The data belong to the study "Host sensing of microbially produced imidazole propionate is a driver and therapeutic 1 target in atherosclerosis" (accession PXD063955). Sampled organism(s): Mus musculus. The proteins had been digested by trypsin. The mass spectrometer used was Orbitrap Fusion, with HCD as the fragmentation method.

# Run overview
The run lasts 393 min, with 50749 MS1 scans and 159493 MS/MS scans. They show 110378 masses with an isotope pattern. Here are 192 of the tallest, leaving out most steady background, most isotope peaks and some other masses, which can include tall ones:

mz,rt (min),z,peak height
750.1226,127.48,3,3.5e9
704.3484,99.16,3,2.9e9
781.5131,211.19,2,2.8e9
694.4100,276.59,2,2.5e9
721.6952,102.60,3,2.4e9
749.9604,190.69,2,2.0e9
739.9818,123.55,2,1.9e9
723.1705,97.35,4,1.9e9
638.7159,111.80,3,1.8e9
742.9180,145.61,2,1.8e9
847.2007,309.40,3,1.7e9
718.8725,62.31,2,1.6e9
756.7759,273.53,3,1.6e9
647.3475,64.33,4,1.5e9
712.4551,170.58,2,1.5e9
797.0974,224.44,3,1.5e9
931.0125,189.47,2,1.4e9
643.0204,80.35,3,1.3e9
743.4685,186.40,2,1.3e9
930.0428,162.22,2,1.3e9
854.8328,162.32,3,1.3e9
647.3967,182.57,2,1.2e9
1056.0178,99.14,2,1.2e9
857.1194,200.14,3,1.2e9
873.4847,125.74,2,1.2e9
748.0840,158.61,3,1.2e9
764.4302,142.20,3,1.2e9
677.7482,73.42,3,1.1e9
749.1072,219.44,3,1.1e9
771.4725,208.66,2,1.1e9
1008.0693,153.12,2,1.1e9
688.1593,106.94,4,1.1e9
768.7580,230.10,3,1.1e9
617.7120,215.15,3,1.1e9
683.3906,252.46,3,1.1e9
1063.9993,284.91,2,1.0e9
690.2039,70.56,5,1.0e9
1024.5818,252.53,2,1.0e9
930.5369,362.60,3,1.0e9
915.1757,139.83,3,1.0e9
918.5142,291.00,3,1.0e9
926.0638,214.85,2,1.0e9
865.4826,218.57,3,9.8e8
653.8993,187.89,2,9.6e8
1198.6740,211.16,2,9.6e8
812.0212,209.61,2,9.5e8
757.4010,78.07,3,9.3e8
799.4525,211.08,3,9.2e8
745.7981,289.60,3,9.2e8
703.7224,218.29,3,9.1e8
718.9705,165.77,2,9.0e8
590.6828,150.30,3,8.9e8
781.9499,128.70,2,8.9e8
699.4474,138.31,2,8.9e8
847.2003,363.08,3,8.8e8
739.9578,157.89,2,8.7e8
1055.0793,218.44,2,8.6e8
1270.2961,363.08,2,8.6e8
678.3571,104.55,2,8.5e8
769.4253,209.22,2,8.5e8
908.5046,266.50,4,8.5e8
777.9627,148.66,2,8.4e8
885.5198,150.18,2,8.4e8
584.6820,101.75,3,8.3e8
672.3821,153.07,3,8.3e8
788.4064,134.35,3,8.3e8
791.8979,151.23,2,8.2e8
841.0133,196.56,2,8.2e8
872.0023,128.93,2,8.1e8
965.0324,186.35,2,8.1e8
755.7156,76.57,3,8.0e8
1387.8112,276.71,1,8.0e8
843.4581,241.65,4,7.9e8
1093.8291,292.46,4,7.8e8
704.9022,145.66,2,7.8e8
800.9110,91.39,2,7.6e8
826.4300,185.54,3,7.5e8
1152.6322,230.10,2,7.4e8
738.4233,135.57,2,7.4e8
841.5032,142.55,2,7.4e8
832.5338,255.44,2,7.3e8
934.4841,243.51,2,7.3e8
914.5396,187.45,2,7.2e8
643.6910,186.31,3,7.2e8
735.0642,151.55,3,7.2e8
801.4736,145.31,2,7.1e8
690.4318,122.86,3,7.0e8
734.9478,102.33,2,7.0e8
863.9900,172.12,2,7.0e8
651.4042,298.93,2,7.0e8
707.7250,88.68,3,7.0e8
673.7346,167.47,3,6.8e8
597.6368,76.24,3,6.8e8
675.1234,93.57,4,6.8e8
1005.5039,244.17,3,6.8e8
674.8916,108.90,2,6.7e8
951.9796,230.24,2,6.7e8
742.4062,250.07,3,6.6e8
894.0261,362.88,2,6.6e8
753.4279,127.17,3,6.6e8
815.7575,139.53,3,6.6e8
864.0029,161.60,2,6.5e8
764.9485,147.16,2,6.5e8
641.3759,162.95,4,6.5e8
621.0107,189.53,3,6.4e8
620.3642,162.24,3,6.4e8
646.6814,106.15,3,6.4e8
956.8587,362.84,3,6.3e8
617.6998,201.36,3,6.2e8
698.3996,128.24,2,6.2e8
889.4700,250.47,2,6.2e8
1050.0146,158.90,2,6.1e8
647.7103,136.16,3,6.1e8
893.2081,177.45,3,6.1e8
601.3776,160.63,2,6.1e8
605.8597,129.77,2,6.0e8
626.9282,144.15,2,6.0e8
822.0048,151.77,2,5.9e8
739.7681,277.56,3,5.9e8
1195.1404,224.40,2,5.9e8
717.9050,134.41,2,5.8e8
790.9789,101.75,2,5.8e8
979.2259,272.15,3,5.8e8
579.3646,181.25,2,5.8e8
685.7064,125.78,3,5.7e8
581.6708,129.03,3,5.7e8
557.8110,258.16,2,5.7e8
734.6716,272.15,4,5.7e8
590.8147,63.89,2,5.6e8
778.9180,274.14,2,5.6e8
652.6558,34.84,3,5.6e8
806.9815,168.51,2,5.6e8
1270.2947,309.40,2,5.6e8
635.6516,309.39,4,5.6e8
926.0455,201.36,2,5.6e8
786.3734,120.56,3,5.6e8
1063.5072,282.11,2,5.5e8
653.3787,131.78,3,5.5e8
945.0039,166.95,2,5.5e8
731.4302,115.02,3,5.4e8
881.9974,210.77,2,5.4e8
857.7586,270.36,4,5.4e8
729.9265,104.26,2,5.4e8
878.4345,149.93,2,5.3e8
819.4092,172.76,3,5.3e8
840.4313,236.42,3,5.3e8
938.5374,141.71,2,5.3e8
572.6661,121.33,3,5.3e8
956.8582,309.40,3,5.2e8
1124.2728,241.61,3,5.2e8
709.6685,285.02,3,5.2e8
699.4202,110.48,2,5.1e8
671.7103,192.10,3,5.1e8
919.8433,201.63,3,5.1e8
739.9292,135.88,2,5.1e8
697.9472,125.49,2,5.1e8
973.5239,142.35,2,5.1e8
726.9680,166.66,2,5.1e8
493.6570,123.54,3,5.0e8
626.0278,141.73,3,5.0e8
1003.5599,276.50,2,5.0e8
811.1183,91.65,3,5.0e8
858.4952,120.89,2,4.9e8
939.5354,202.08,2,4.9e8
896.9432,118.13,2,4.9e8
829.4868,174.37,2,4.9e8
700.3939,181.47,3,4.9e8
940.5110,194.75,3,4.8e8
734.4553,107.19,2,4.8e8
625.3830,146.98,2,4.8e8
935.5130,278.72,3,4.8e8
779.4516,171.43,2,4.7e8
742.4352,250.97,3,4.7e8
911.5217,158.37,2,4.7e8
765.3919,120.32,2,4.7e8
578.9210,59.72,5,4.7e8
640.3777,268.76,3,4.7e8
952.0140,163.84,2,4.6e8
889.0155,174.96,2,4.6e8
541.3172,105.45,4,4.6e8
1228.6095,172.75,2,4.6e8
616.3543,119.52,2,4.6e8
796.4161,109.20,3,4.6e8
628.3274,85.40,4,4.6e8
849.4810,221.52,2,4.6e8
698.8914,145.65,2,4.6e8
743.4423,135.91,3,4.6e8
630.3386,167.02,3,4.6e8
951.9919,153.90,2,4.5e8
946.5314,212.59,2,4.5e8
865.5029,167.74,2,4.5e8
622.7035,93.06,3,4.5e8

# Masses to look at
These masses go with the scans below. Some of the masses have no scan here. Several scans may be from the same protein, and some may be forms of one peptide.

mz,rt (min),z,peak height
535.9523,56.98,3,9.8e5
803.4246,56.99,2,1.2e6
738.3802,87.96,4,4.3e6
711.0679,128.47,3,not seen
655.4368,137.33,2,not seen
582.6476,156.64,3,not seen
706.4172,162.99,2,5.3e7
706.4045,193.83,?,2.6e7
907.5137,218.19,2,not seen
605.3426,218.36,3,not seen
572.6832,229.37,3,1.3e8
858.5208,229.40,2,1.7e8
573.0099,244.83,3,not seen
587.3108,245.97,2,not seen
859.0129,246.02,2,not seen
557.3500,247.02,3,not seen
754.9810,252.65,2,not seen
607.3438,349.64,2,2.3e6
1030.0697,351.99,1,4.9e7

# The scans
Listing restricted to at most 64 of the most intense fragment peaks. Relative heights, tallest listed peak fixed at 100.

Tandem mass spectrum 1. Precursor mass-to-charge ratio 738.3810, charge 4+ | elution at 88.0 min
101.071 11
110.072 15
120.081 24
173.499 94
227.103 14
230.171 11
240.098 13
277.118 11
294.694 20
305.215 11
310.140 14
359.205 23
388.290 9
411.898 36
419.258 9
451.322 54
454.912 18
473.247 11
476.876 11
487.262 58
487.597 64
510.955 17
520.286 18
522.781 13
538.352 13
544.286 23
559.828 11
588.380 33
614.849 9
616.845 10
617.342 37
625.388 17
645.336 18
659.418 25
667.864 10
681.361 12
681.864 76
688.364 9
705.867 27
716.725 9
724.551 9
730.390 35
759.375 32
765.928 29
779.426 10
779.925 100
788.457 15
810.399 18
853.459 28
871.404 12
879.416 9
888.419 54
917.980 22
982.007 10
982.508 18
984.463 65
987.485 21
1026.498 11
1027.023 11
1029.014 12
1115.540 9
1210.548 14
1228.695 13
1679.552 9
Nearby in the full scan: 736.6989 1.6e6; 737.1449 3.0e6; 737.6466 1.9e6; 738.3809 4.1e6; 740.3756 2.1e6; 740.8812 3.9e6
Shortlist:
1) (tmtpro)-K(tmtpro)HEDDEPVFEQVENTANPSR with an M+1 precursor, 99%
From: Zinc finger MYM-type protein 2 (Zmym2, Q9CU65)
Ions assigned:
* 101.071 = imm(Q)
* 110.072 = imm(H)
* 120.081 = imm(F)
* 227.103 = internal EP
* 277.118 = internal FE
* 305.215 = intact tag
* 359.205 = y3
* 411.898 = b5+++
* 454.912 = b6+++
* 473.247 = y4
* 487.262 = b7+++
* 487.597 = b7+++ 13C
* 520.286 = b8+++
* 544.286 = y5
* 559.828 = b4++
* 617.342 = b5++
* 645.336 = y6
* 681.864 = b6++
* 730.390 = b7++
* 759.375 = y7
* 779.925 = b8++
* 853.459 = b9++
* 888.419 = y8
* 917.980 = b10++
* 982.007 = b11++
* 982.508 = b11++ 13C
* 987.485 = y9
* 1115.540 = y10

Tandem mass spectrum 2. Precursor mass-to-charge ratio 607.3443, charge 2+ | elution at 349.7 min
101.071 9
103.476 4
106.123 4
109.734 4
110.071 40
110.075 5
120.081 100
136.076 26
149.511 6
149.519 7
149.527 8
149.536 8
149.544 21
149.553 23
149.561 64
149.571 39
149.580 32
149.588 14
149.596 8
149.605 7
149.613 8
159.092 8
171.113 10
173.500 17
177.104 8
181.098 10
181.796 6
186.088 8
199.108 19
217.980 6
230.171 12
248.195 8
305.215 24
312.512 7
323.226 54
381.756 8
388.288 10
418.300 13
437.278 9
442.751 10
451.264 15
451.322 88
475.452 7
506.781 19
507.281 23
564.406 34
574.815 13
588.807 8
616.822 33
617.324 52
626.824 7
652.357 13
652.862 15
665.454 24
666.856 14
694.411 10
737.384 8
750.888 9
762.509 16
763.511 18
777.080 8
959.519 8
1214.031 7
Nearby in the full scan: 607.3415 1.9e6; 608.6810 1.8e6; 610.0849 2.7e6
Shortlist: unidentified

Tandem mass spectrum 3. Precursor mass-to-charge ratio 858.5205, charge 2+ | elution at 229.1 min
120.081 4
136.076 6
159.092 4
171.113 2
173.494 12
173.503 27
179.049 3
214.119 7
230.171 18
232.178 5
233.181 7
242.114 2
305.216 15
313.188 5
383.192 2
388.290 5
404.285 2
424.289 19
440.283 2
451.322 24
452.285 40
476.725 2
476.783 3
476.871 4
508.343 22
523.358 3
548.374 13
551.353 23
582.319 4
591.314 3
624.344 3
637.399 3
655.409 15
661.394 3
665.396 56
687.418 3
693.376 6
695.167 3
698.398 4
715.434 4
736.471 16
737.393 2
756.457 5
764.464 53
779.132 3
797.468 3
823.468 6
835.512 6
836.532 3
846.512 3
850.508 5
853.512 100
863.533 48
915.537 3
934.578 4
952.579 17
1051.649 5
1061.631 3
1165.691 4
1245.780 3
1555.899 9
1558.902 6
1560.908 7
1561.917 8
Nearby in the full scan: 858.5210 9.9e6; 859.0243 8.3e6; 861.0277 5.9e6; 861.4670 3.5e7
Shortlist:
1) (tmtpro)-FVNVVPTFGK(tmtpro), 99%
From: Ubiquitin-like FUBI-ribosomal protein eS30 fusion protein (Fau, P62862)
Ions assigned:
* 120.081 = imm(F)
* 214.119 = internal VN
* 305.216 = intact tag
* 313.188 = internal VNV
* 424.289 = a1
* 451.322 = y1
* 452.285 = b1
* 508.343 = y2
* 523.358 = a2
* 551.353 = b2
* 637.399 = a3
* 655.409 = y3
* 665.396 = b3
* 736.471 = a4
* 756.457 = y4
* 764.464 = b4
* 846.512 = b5-NH3
* 853.512 = y5
* 863.533 = b5
* 934.578 = y6-H2O
* 952.579 = y6
* 1051.649 = y7
* 1061.631 = b7
* 1165.691 = y8

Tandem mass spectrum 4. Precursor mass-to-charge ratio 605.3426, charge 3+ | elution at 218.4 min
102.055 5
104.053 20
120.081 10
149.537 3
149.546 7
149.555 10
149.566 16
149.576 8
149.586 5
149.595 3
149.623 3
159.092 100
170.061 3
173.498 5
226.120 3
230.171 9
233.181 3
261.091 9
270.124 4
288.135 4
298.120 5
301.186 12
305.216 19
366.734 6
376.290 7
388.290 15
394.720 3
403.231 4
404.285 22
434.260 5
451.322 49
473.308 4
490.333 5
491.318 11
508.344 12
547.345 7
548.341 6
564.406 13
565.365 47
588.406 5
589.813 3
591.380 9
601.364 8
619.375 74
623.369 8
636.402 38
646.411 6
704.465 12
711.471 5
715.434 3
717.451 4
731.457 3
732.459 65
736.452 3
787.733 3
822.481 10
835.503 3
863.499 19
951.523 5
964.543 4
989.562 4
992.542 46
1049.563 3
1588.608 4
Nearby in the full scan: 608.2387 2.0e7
Shortlist:
1) (tmtpro)-VSQLMEWANK(tmtpro), 99%
From: Dolichyl-diphosphooligosaccharide--protein glycosyltransferase subunit MAGT1 (Magt1, Q9CQY5)
Ions assigned:
* 102.055 = imm(E)
* 104.053 = imm(M)
* 159.092 = imm(W)
* 261.091 = internal ME
* 305.216 = intact tag
* 376.290 = a1
* 403.231 = y4-NH3++
* 404.285 = b1
* 451.322 = y1
* 473.308 = b2-H2O
* 491.318 = b2
* 548.341 = y2-NH3
* 565.365 = y2
* 589.813 = y7-NH3++
* 591.380 = a3
* 601.364 = b3-H2O
* 619.375 = b3
* 636.402 = y3
* 704.465 = a4
* 715.434 = b4-NH3
* 732.459 = b4
* 822.481 = y4
* 835.503 = a5
* 863.499 = b5
* 951.523 = y5
* 964.543 = a6
* 992.542 = b6

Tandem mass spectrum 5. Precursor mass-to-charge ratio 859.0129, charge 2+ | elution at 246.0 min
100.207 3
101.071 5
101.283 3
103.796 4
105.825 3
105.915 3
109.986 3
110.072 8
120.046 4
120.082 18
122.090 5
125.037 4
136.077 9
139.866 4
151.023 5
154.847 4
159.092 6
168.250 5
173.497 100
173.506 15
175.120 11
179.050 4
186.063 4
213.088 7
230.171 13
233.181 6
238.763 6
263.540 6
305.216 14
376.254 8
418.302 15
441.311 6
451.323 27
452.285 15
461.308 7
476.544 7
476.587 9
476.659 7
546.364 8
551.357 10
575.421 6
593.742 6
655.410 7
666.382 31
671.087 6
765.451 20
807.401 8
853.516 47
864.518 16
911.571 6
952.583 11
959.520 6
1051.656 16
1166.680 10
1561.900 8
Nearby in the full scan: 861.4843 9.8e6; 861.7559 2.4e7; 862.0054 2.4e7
Compared with scan 3, the neutral mass is about 0.98 Da heavier. Shared peaks include scan 3's b1, b2, y1, y3, y5, y6 and y7. Moved by the same mass: that scan's b3 to 666.382, b4 to 765.451, b5 to 864.518, y8 to 1166.680.
Shortlist:
1) (tmtpro)-FVN(deam)VVPTFGK(tmtpro), 99%
From: Ubiquitin-like FUBI-ribosomal protein eS30 fusion protein (Fau, P62862)
Ions assigned:
* 120.082 = imm(F)
* 305.216 = intact tag
* 451.323 = y1
* 452.285 = b1
* 551.357 = b2
* 655.410 = y3
* 666.382 = b3
* 765.451 = b4
* 853.516 = y5
* 864.518 = b5
* 952.583 = y6
* 1051.656 = y7
* 1166.680 = y8

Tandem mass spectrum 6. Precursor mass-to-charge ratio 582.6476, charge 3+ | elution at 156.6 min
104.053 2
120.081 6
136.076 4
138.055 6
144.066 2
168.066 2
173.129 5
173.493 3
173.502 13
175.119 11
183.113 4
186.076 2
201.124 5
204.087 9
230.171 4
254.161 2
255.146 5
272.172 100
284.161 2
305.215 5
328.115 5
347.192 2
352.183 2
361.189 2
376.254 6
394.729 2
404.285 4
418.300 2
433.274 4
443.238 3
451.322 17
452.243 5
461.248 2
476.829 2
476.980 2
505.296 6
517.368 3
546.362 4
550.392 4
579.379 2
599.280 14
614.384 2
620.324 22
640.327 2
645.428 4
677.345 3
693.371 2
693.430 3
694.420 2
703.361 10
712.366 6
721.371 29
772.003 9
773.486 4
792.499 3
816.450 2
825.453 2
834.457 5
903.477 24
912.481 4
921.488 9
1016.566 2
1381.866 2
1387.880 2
Shortlist:
1) (tmtpro)-AEDTISILPDDPR, 99%
From: Protein Churchill (Churc1, Q6DG52)
Ions assigned:
* 173.129 = internal IS-CO
* 175.119 = y1
* 183.113 = internal IS-H2O
* 201.124 = internal IS
* 254.161 = y2-H2O
* 255.146 = y2-NH3
* 272.172 = y2
* 305.215 = intact tag
* 328.115 = internal PDD
* 376.254 = b1
* 505.296 = b2
* 599.280 = y5
* 620.324 = b3
* 703.361 = b4-H2O
* 712.366 = y6
* 721.371 = b4
* 816.450 = b5-H2O
* 825.453 = y7
* 834.457 = b5
* 903.477 = b6-H2O
* 912.481 = y8
* 921.488 = b6
* 1016.566 = b7-H2O

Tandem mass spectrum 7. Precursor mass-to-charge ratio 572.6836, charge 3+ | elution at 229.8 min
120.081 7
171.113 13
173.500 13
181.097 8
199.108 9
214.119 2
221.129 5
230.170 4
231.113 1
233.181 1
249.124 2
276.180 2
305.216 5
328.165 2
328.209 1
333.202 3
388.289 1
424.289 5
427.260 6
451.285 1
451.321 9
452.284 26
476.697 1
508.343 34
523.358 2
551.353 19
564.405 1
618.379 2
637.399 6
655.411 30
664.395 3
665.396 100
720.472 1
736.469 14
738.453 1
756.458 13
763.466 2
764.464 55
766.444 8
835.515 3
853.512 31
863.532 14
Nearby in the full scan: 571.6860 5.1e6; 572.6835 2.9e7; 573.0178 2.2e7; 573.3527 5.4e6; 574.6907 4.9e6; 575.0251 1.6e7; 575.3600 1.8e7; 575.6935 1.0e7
Same neutral mass as scan 3, at another charge. Recurring here: that scan's b3, b4, b5, y1, y2, y3, y4 and y5.
Shortlist:
1) (tmtpro)-FVNVVPTFGK(tmtpro), 99%
From: Ubiquitin-like FUBI-ribosomal protein eS30 fusion protein (Fau, P62862)
Ions assigned:
* 120.081 = imm(F)
* 171.113 = internal PT-CO
* 181.097 = internal PT-H2O
* 199.108 = internal PT
* 214.119 = internal VN
* 221.129 = internal TF-CO
* 231.113 = internal TF-H2O
* 249.124 = internal TF
* 305.216 = intact tag
* 328.209 = y3++
* 424.289 = a1
* 427.260 = y5++
* 451.321 = y1
* 452.284 = b1
* 508.343 = y2
* 523.358 = a2
* 551.353 = b2
* 637.399 = a3
* 655.411 = y3
* 665.396 = b3
* 736.469 = a4
* 738.453 = y4-H2O
* 756.458 = y4
* 764.464 = b4
* 853.512 = y5
* 863.532 = b5

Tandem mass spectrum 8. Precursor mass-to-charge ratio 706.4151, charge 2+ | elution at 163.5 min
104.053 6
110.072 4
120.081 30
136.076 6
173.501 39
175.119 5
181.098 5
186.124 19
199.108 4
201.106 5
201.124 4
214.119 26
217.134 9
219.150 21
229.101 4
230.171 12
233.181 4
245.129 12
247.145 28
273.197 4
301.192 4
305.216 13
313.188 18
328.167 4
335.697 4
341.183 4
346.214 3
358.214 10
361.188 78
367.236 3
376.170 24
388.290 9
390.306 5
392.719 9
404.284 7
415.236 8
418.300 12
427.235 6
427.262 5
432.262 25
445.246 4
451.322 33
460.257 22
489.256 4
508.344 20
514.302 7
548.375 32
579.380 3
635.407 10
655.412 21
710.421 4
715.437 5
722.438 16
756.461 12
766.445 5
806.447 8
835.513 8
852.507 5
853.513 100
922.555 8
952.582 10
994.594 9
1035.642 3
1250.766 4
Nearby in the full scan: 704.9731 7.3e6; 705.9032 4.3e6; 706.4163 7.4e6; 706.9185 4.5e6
Relative to scan 3, this peptide measures about 304.21 Da lighter. Shared peaks include that scan's y1, y2, y3, y4, y5 and y6. Shifted by that mass: scan 3's b2 to 247.145, b3 to 361.188, b4 to 460.257.
Shortlist:
1) FVNVVPTFGK(tmtpro), 99%
From: Ubiquitin-like FUBI-ribosomal protein eS30 fusion protein (Fau, P62862)
Ions assigned:
* 120.081 = imm(F)
* 181.098 = internal PT-H2O
* 186.124 = internal VN-CO
* 199.108 = internal PT
* 214.119 = internal VN
* 219.150 = a2
* 247.145 = b2
* 305.216 = intact tag
* 313.188 = internal VNV
* 361.188 = b3
* 427.262 = y5++
* 432.262 = a4
* 445.246 = internal VPTF
* 451.322 = y1
* 460.257 = b4
* 508.344 = y2
* 655.412 = y3
* 756.461 = y4
* 853.513 = y5
* 952.582 = y6

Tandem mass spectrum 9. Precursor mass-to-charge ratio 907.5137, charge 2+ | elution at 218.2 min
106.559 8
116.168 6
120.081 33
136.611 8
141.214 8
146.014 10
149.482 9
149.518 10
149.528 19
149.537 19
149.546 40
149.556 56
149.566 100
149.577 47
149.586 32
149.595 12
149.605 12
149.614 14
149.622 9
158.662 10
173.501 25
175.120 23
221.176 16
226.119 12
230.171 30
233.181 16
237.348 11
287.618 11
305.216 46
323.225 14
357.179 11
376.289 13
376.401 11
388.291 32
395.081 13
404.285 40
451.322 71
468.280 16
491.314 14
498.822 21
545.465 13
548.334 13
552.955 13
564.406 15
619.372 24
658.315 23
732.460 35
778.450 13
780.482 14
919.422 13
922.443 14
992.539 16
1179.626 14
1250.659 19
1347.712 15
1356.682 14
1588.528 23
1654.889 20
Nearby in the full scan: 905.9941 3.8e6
Same neutral mass as scan 4, in a different charge state and at about the same time. Shared peaks include that scan's b1, b2, b3, b4, b6 and y1.
Shortlist:
1) (tmtpro)-VSQLMEWANK(tmtpro), 98%
From: Dolichyl-diphosphooligosaccharide--protein glycosyltransferase subunit MAGT1 (Magt1, Q9CQY5)
Ions assigned:
* 305.216 = intact tag
* 376.289 = a1
* 404.285 = b1
* 451.322 = y1
* 491.314 = b2
* 548.334 = y2-NH3
* 619.372 = b3
* 732.460 = b4
* 992.539 = b6

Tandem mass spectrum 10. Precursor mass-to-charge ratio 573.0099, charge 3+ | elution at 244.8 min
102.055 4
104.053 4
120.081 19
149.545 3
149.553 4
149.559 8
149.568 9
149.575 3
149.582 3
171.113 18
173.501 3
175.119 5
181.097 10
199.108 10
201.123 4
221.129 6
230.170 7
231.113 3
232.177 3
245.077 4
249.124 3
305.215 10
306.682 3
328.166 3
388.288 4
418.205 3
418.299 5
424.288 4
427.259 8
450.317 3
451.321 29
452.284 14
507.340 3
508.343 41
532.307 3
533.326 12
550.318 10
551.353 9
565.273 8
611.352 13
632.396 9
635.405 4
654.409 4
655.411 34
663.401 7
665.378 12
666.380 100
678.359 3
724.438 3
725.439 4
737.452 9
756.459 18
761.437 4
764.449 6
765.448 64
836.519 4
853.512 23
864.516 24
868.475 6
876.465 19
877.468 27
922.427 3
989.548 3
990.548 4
Same neutral mass as scan 5, at another charge. Shared peaks include that scan's b1, b2, b3, b4, b5, y1, y3 and y5.
Shortlist:
1) (tmtpro)-FVN(deam)VVPTFGK(tmtpro), 99%
From: Ubiquitin-like FUBI-ribosomal protein eS30 fusion protein (Fau, P62862)
Ions assigned:
* 120.081 = imm(F)
* 171.113 = internal PT-CO
* 181.097 = internal PT-H2O
* 199.108 = internal PT
* 221.129 = internal TF-CO
* 231.113 = internal TF-H2O
* 249.124 = internal TF
* 305.215 = intact tag
* 424.288 = a1
* 427.259 = y5++
* 451.321 = y1
* 452.284 = b1
* 508.343 = y2
* 551.353 = b2
* 655.411 = y3
* 666.380 = b3
* 737.452 = a4
* 756.459 = y4
* 765.448 = b4
* 836.519 = a5
* 853.512 = y5
* 864.516 = b5

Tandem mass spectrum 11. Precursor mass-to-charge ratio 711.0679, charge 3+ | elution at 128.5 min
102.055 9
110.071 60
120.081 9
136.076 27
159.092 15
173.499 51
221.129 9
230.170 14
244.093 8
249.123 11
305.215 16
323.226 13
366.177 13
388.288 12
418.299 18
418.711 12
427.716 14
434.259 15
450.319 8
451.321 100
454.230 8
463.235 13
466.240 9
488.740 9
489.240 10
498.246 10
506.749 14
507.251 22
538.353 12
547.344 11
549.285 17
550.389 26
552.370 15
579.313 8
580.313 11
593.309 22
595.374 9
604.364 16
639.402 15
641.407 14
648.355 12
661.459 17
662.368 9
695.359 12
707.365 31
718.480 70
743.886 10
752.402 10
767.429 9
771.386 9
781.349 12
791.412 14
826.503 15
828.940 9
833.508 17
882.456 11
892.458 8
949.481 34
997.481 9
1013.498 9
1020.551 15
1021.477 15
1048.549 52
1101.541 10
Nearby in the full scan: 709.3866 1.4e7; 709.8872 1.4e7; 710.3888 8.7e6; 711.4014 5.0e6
Shortlist:
1) (tmtpro)-EDLETGVHLDPAVK(tmtpro), 99%
From: Pre-mRNA-processing factor 17 (Cdc40, Q9DC48)
Ions assigned:
* 102.055 = imm(E)
* 110.071 = imm(H)
* 305.215 = intact tag
* 366.177 = internal HLD
* 434.259 = b1
* 451.321 = y1
* 549.285 = b2
* 550.389 = y2
* 593.309 = b8++
* 662.368 = b3
* 707.365 = b10++
* 718.480 = y4
* 791.412 = b4
* 833.508 = y5
* 892.458 = b5
* 949.481 = b6
* 1020.551 = a7
* 1048.549 = b7

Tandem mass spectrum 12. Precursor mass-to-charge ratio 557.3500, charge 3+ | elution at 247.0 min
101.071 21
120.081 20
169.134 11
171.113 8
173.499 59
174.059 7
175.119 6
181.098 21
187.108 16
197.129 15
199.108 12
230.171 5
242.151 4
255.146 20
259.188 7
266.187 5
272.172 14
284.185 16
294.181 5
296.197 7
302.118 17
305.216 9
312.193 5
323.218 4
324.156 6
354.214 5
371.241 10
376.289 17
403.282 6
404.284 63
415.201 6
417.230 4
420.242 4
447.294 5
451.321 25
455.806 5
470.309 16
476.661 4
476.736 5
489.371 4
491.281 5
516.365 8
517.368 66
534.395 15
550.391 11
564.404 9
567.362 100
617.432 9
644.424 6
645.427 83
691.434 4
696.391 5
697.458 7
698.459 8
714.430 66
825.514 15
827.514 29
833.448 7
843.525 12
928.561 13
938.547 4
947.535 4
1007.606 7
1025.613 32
Shortlist:
1) (tmtpro)-VLQPTIFPVVPR, 99%
From: Long-chain-fatty-acid--CoA ligase 1 (Acsl1, P41216)
Ions assigned:
* 101.071 = imm(Q)
* 120.081 = imm(F)
* 169.134 = internal PV-CO
* 171.113 = internal PT-CO
* 175.119 = y1
* 181.098 = internal PT-H2O
* 197.129 = internal PV
* 199.108 = internal PT
* 242.151 = internal LQ
* 255.146 = y2-NH3
* 272.172 = y2
* 284.185 = y5++
* 294.181 = internal PTI-H2O
* 296.197 = internal PVV
* 305.216 = intact tag
* 312.193 = internal PTI
* 354.214 = y3-NH3
* 371.241 = y3
* 376.289 = a1
* 404.284 = b1
* 470.309 = y4
* 489.371 = a2
* 517.368 = b2
* 567.362 = y5
* 617.432 = a3
* 645.427 = b3
* 714.430 = y6
* 825.514 = b5-H2O
* 827.514 = y7
* 843.525 = b5
* 928.561 = y8
* 1007.606 = y9-H2O
* 1025.613 = y9

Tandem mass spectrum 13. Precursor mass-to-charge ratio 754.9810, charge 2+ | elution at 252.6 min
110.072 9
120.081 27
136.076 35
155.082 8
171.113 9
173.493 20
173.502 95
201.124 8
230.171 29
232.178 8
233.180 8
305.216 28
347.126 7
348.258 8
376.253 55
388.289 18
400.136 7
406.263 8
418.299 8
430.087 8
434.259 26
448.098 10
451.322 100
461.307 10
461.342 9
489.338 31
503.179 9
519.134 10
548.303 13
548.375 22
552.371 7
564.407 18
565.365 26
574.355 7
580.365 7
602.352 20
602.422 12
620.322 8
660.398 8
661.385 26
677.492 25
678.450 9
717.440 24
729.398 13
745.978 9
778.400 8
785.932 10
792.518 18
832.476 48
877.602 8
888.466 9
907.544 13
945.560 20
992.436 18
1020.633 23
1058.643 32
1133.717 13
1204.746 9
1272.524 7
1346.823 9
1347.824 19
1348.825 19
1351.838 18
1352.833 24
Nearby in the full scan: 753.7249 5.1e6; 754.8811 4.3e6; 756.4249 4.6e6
Shortlist:
1) (tmtpro)-AILDDLLK(tmtpro), 99%
From: Long-chain-fatty-acid--CoA ligase 1 (Acsl1, P41216)
Ions assigned:
* 305.216 = intact tag
* 348.258 = a1
* 376.253 = b1
* 451.322 = y1
* 461.342 = a2
* 489.338 = b2
* 564.407 = y2
* 602.422 = b3
* 677.492 = y3
* 745.978 = parent-H2O++
* 792.518 = y4
* 832.476 = b5
* 907.544 = y5
* 945.560 = b6
* 1020.633 = y6
* 1058.643 = b7
* 1133.717 = y7

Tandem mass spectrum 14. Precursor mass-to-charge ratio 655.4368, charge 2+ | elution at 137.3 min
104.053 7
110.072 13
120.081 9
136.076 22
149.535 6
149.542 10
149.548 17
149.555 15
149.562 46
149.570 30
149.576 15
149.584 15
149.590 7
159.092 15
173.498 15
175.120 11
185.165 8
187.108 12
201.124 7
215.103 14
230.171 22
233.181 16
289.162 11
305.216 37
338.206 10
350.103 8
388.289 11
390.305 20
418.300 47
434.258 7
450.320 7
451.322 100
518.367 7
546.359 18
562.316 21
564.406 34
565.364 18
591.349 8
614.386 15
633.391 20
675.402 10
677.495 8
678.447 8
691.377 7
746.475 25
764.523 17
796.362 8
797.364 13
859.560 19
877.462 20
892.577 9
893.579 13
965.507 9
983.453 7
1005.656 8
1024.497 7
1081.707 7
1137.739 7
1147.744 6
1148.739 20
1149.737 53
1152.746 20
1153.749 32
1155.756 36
Shortlist:
1) (tmtpro)-IAGSIIK(tmtpro), 98%
From: Fibrous sheath-interacting protein 2 (Fsip2, A2ARZ3)
Ions assigned:
* 305.216 = intact tag
* 390.305 = a1
* 418.300 = b1
* 451.322 = y1
* 518.367 = a3
* 546.359 = b3
* 564.406 = y2
* 633.391 = b4
* 677.495 = y3
* 746.475 = b5
* 764.523 = y4
* 859.560 = b6
* 892.577 = y6

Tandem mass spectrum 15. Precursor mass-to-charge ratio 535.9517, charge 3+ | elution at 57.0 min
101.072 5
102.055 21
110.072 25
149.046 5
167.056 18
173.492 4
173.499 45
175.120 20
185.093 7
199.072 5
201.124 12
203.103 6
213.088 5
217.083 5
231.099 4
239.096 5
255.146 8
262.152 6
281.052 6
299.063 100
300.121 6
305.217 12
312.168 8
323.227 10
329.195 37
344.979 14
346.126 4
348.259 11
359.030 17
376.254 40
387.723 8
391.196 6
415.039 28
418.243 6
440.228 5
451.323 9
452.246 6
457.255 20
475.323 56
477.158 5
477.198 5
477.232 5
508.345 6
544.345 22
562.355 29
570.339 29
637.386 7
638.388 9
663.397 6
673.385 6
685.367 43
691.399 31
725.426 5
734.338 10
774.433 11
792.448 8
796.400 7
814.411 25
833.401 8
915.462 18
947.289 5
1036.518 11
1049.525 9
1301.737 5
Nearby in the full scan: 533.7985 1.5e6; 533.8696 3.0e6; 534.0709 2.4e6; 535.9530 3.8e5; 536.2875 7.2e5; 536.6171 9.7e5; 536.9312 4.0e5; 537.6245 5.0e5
Shortlist:
1) (tmtpro)-AVSETEDLQGPR, 99%
From: AN1-type zinc finger protein 6 (Zfand6, Q9DCH6)
Ions assigned:
* 101.072 = imm(Q)
* 102.055 = imm(E)
* 175.120 = y1
* 199.072 = internal SE-H2O
* 203.103 = internal ET-CO
* 213.088 = internal ET-H2O
* 217.083 = internal SE
* 231.099 = internal ET
* 255.146 = y2-NH3
* 305.217 = intact tag
* 312.168 = y3-NH3
* 329.195 = y3
* 346.126 = internal TED
* 348.259 = a1
* 376.254 = b1
* 440.228 = y4-NH3
* 457.255 = y4
* 475.323 = b2
* 544.345 = b3-H2O
* 562.355 = b3
* 570.339 = y5
* 673.385 = b4-H2O
* 685.367 = y6
* 691.399 = b4
* 774.433 = b5-H2O
* 792.448 = b5
* 796.400 = y7-H2O
* 814.411 = y7
* 915.462 = y8
* 1036.518 = b7
Probably co-isolated: (tmtpro)-YLGHVEVDESR [z=3] - y2 262.152, y3 391.196, b3 638.388, y6 734.338, y7 833.401

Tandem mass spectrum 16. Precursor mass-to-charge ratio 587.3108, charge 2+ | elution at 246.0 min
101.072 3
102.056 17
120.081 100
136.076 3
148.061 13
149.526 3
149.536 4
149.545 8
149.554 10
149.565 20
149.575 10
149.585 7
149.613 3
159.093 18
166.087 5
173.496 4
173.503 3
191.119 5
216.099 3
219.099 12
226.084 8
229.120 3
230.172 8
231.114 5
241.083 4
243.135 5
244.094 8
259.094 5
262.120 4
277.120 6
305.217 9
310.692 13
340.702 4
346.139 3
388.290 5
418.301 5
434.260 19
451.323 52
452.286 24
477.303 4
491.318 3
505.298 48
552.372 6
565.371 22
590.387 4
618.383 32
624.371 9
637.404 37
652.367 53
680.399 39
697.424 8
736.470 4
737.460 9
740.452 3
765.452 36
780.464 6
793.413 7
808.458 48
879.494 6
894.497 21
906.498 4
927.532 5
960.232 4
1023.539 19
Shortlist:
1) (tmtpro)-FLDQFAE, 99%
From: Esterase OVCA2 (Ovca2, Q9D7E3)
Ions assigned:
* 101.072 = imm(Q)
* 102.056 = imm(E)
* 120.081 = imm(F)
* 148.061 = y1
* 219.099 = y2
* 305.217 = intact tag
* 452.286 = b1
* 565.371 = b2
* 680.399 = b3
* 780.464 = a4
* 808.458 = b4
Probably co-isolated: (tmtpro)-EAFLEEVWK(tmtpro) [z=3] - y1 451.323, b2 505.298, y2 637.404, b3 652.367, y3 736.470, b4 765.452, b5 894.497, b6 1023.539

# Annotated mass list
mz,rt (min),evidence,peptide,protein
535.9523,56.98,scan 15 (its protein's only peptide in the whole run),(tmtpro)-AVSETEDLQGPR,Zfand6 (rests on one peptide)
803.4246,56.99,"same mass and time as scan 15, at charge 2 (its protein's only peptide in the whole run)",(tmtpro)-AVSETEDLQGPR,Zfand6 (rests on one peptide)
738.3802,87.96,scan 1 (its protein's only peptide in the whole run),(tmtpro)-K(tmtpro)HEDDEPVFEQVENTANPSR with an M+1 precursor,Zmym2 (rests on one peptide)
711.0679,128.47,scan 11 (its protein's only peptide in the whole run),(tmtpro)-EDLETGVHLDPAVK(tmtpro),Cdc40 (rests on one peptide)
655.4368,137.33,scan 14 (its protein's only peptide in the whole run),(tmtpro)-IAGSIIK(tmtpro),Fsip2 (rests on one peptide)
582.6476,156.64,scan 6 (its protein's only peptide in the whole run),(tmtpro)-AEDTISILPDDPR,Churc1 (rests on one peptide)
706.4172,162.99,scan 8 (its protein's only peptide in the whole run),FVNVVPTFGK(tmtpro),Fau (rests on one peptide)
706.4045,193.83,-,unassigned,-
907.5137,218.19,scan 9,(tmtpro)-VSQLMEWANK(tmtpro),Magt1
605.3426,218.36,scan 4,(tmtpro)-VSQLMEWANK(tmtpro),Magt1
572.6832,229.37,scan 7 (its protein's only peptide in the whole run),(tmtpro)-FVNVVPTFGK(tmtpro),Fau (rests on one peptide)
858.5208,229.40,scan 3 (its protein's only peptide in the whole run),(tmtpro)-FVNVVPTFGK(tmtpro),Fau (rests on one peptide)
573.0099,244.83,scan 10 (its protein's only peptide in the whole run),(tmtpro)-FVN(deam)VVPTFGK(tmtpro),Fau (rests on one peptide)
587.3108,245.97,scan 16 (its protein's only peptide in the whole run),(tmtpro)-FLDQFAE,Ovca2 (rests on one peptide)
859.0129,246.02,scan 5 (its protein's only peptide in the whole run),(tmtpro)-FVN(deam)VVPTFGK(tmtpro),Fau (rests on one peptide)
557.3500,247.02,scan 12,(tmtpro)-VLQPTIFPVVPR,Acsl1
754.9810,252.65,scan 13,(tmtpro)-AILDDLLK(tmtpro),Acsl1
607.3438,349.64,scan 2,unassigned,-
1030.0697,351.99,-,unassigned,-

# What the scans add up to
- Scans 12 and 13: 2 peptides of Long-chain-fatty-acid--CoA ligase 1 (Acsl1, P41216). These scans cover residues 358-369 and 634-641 of its 699 residues.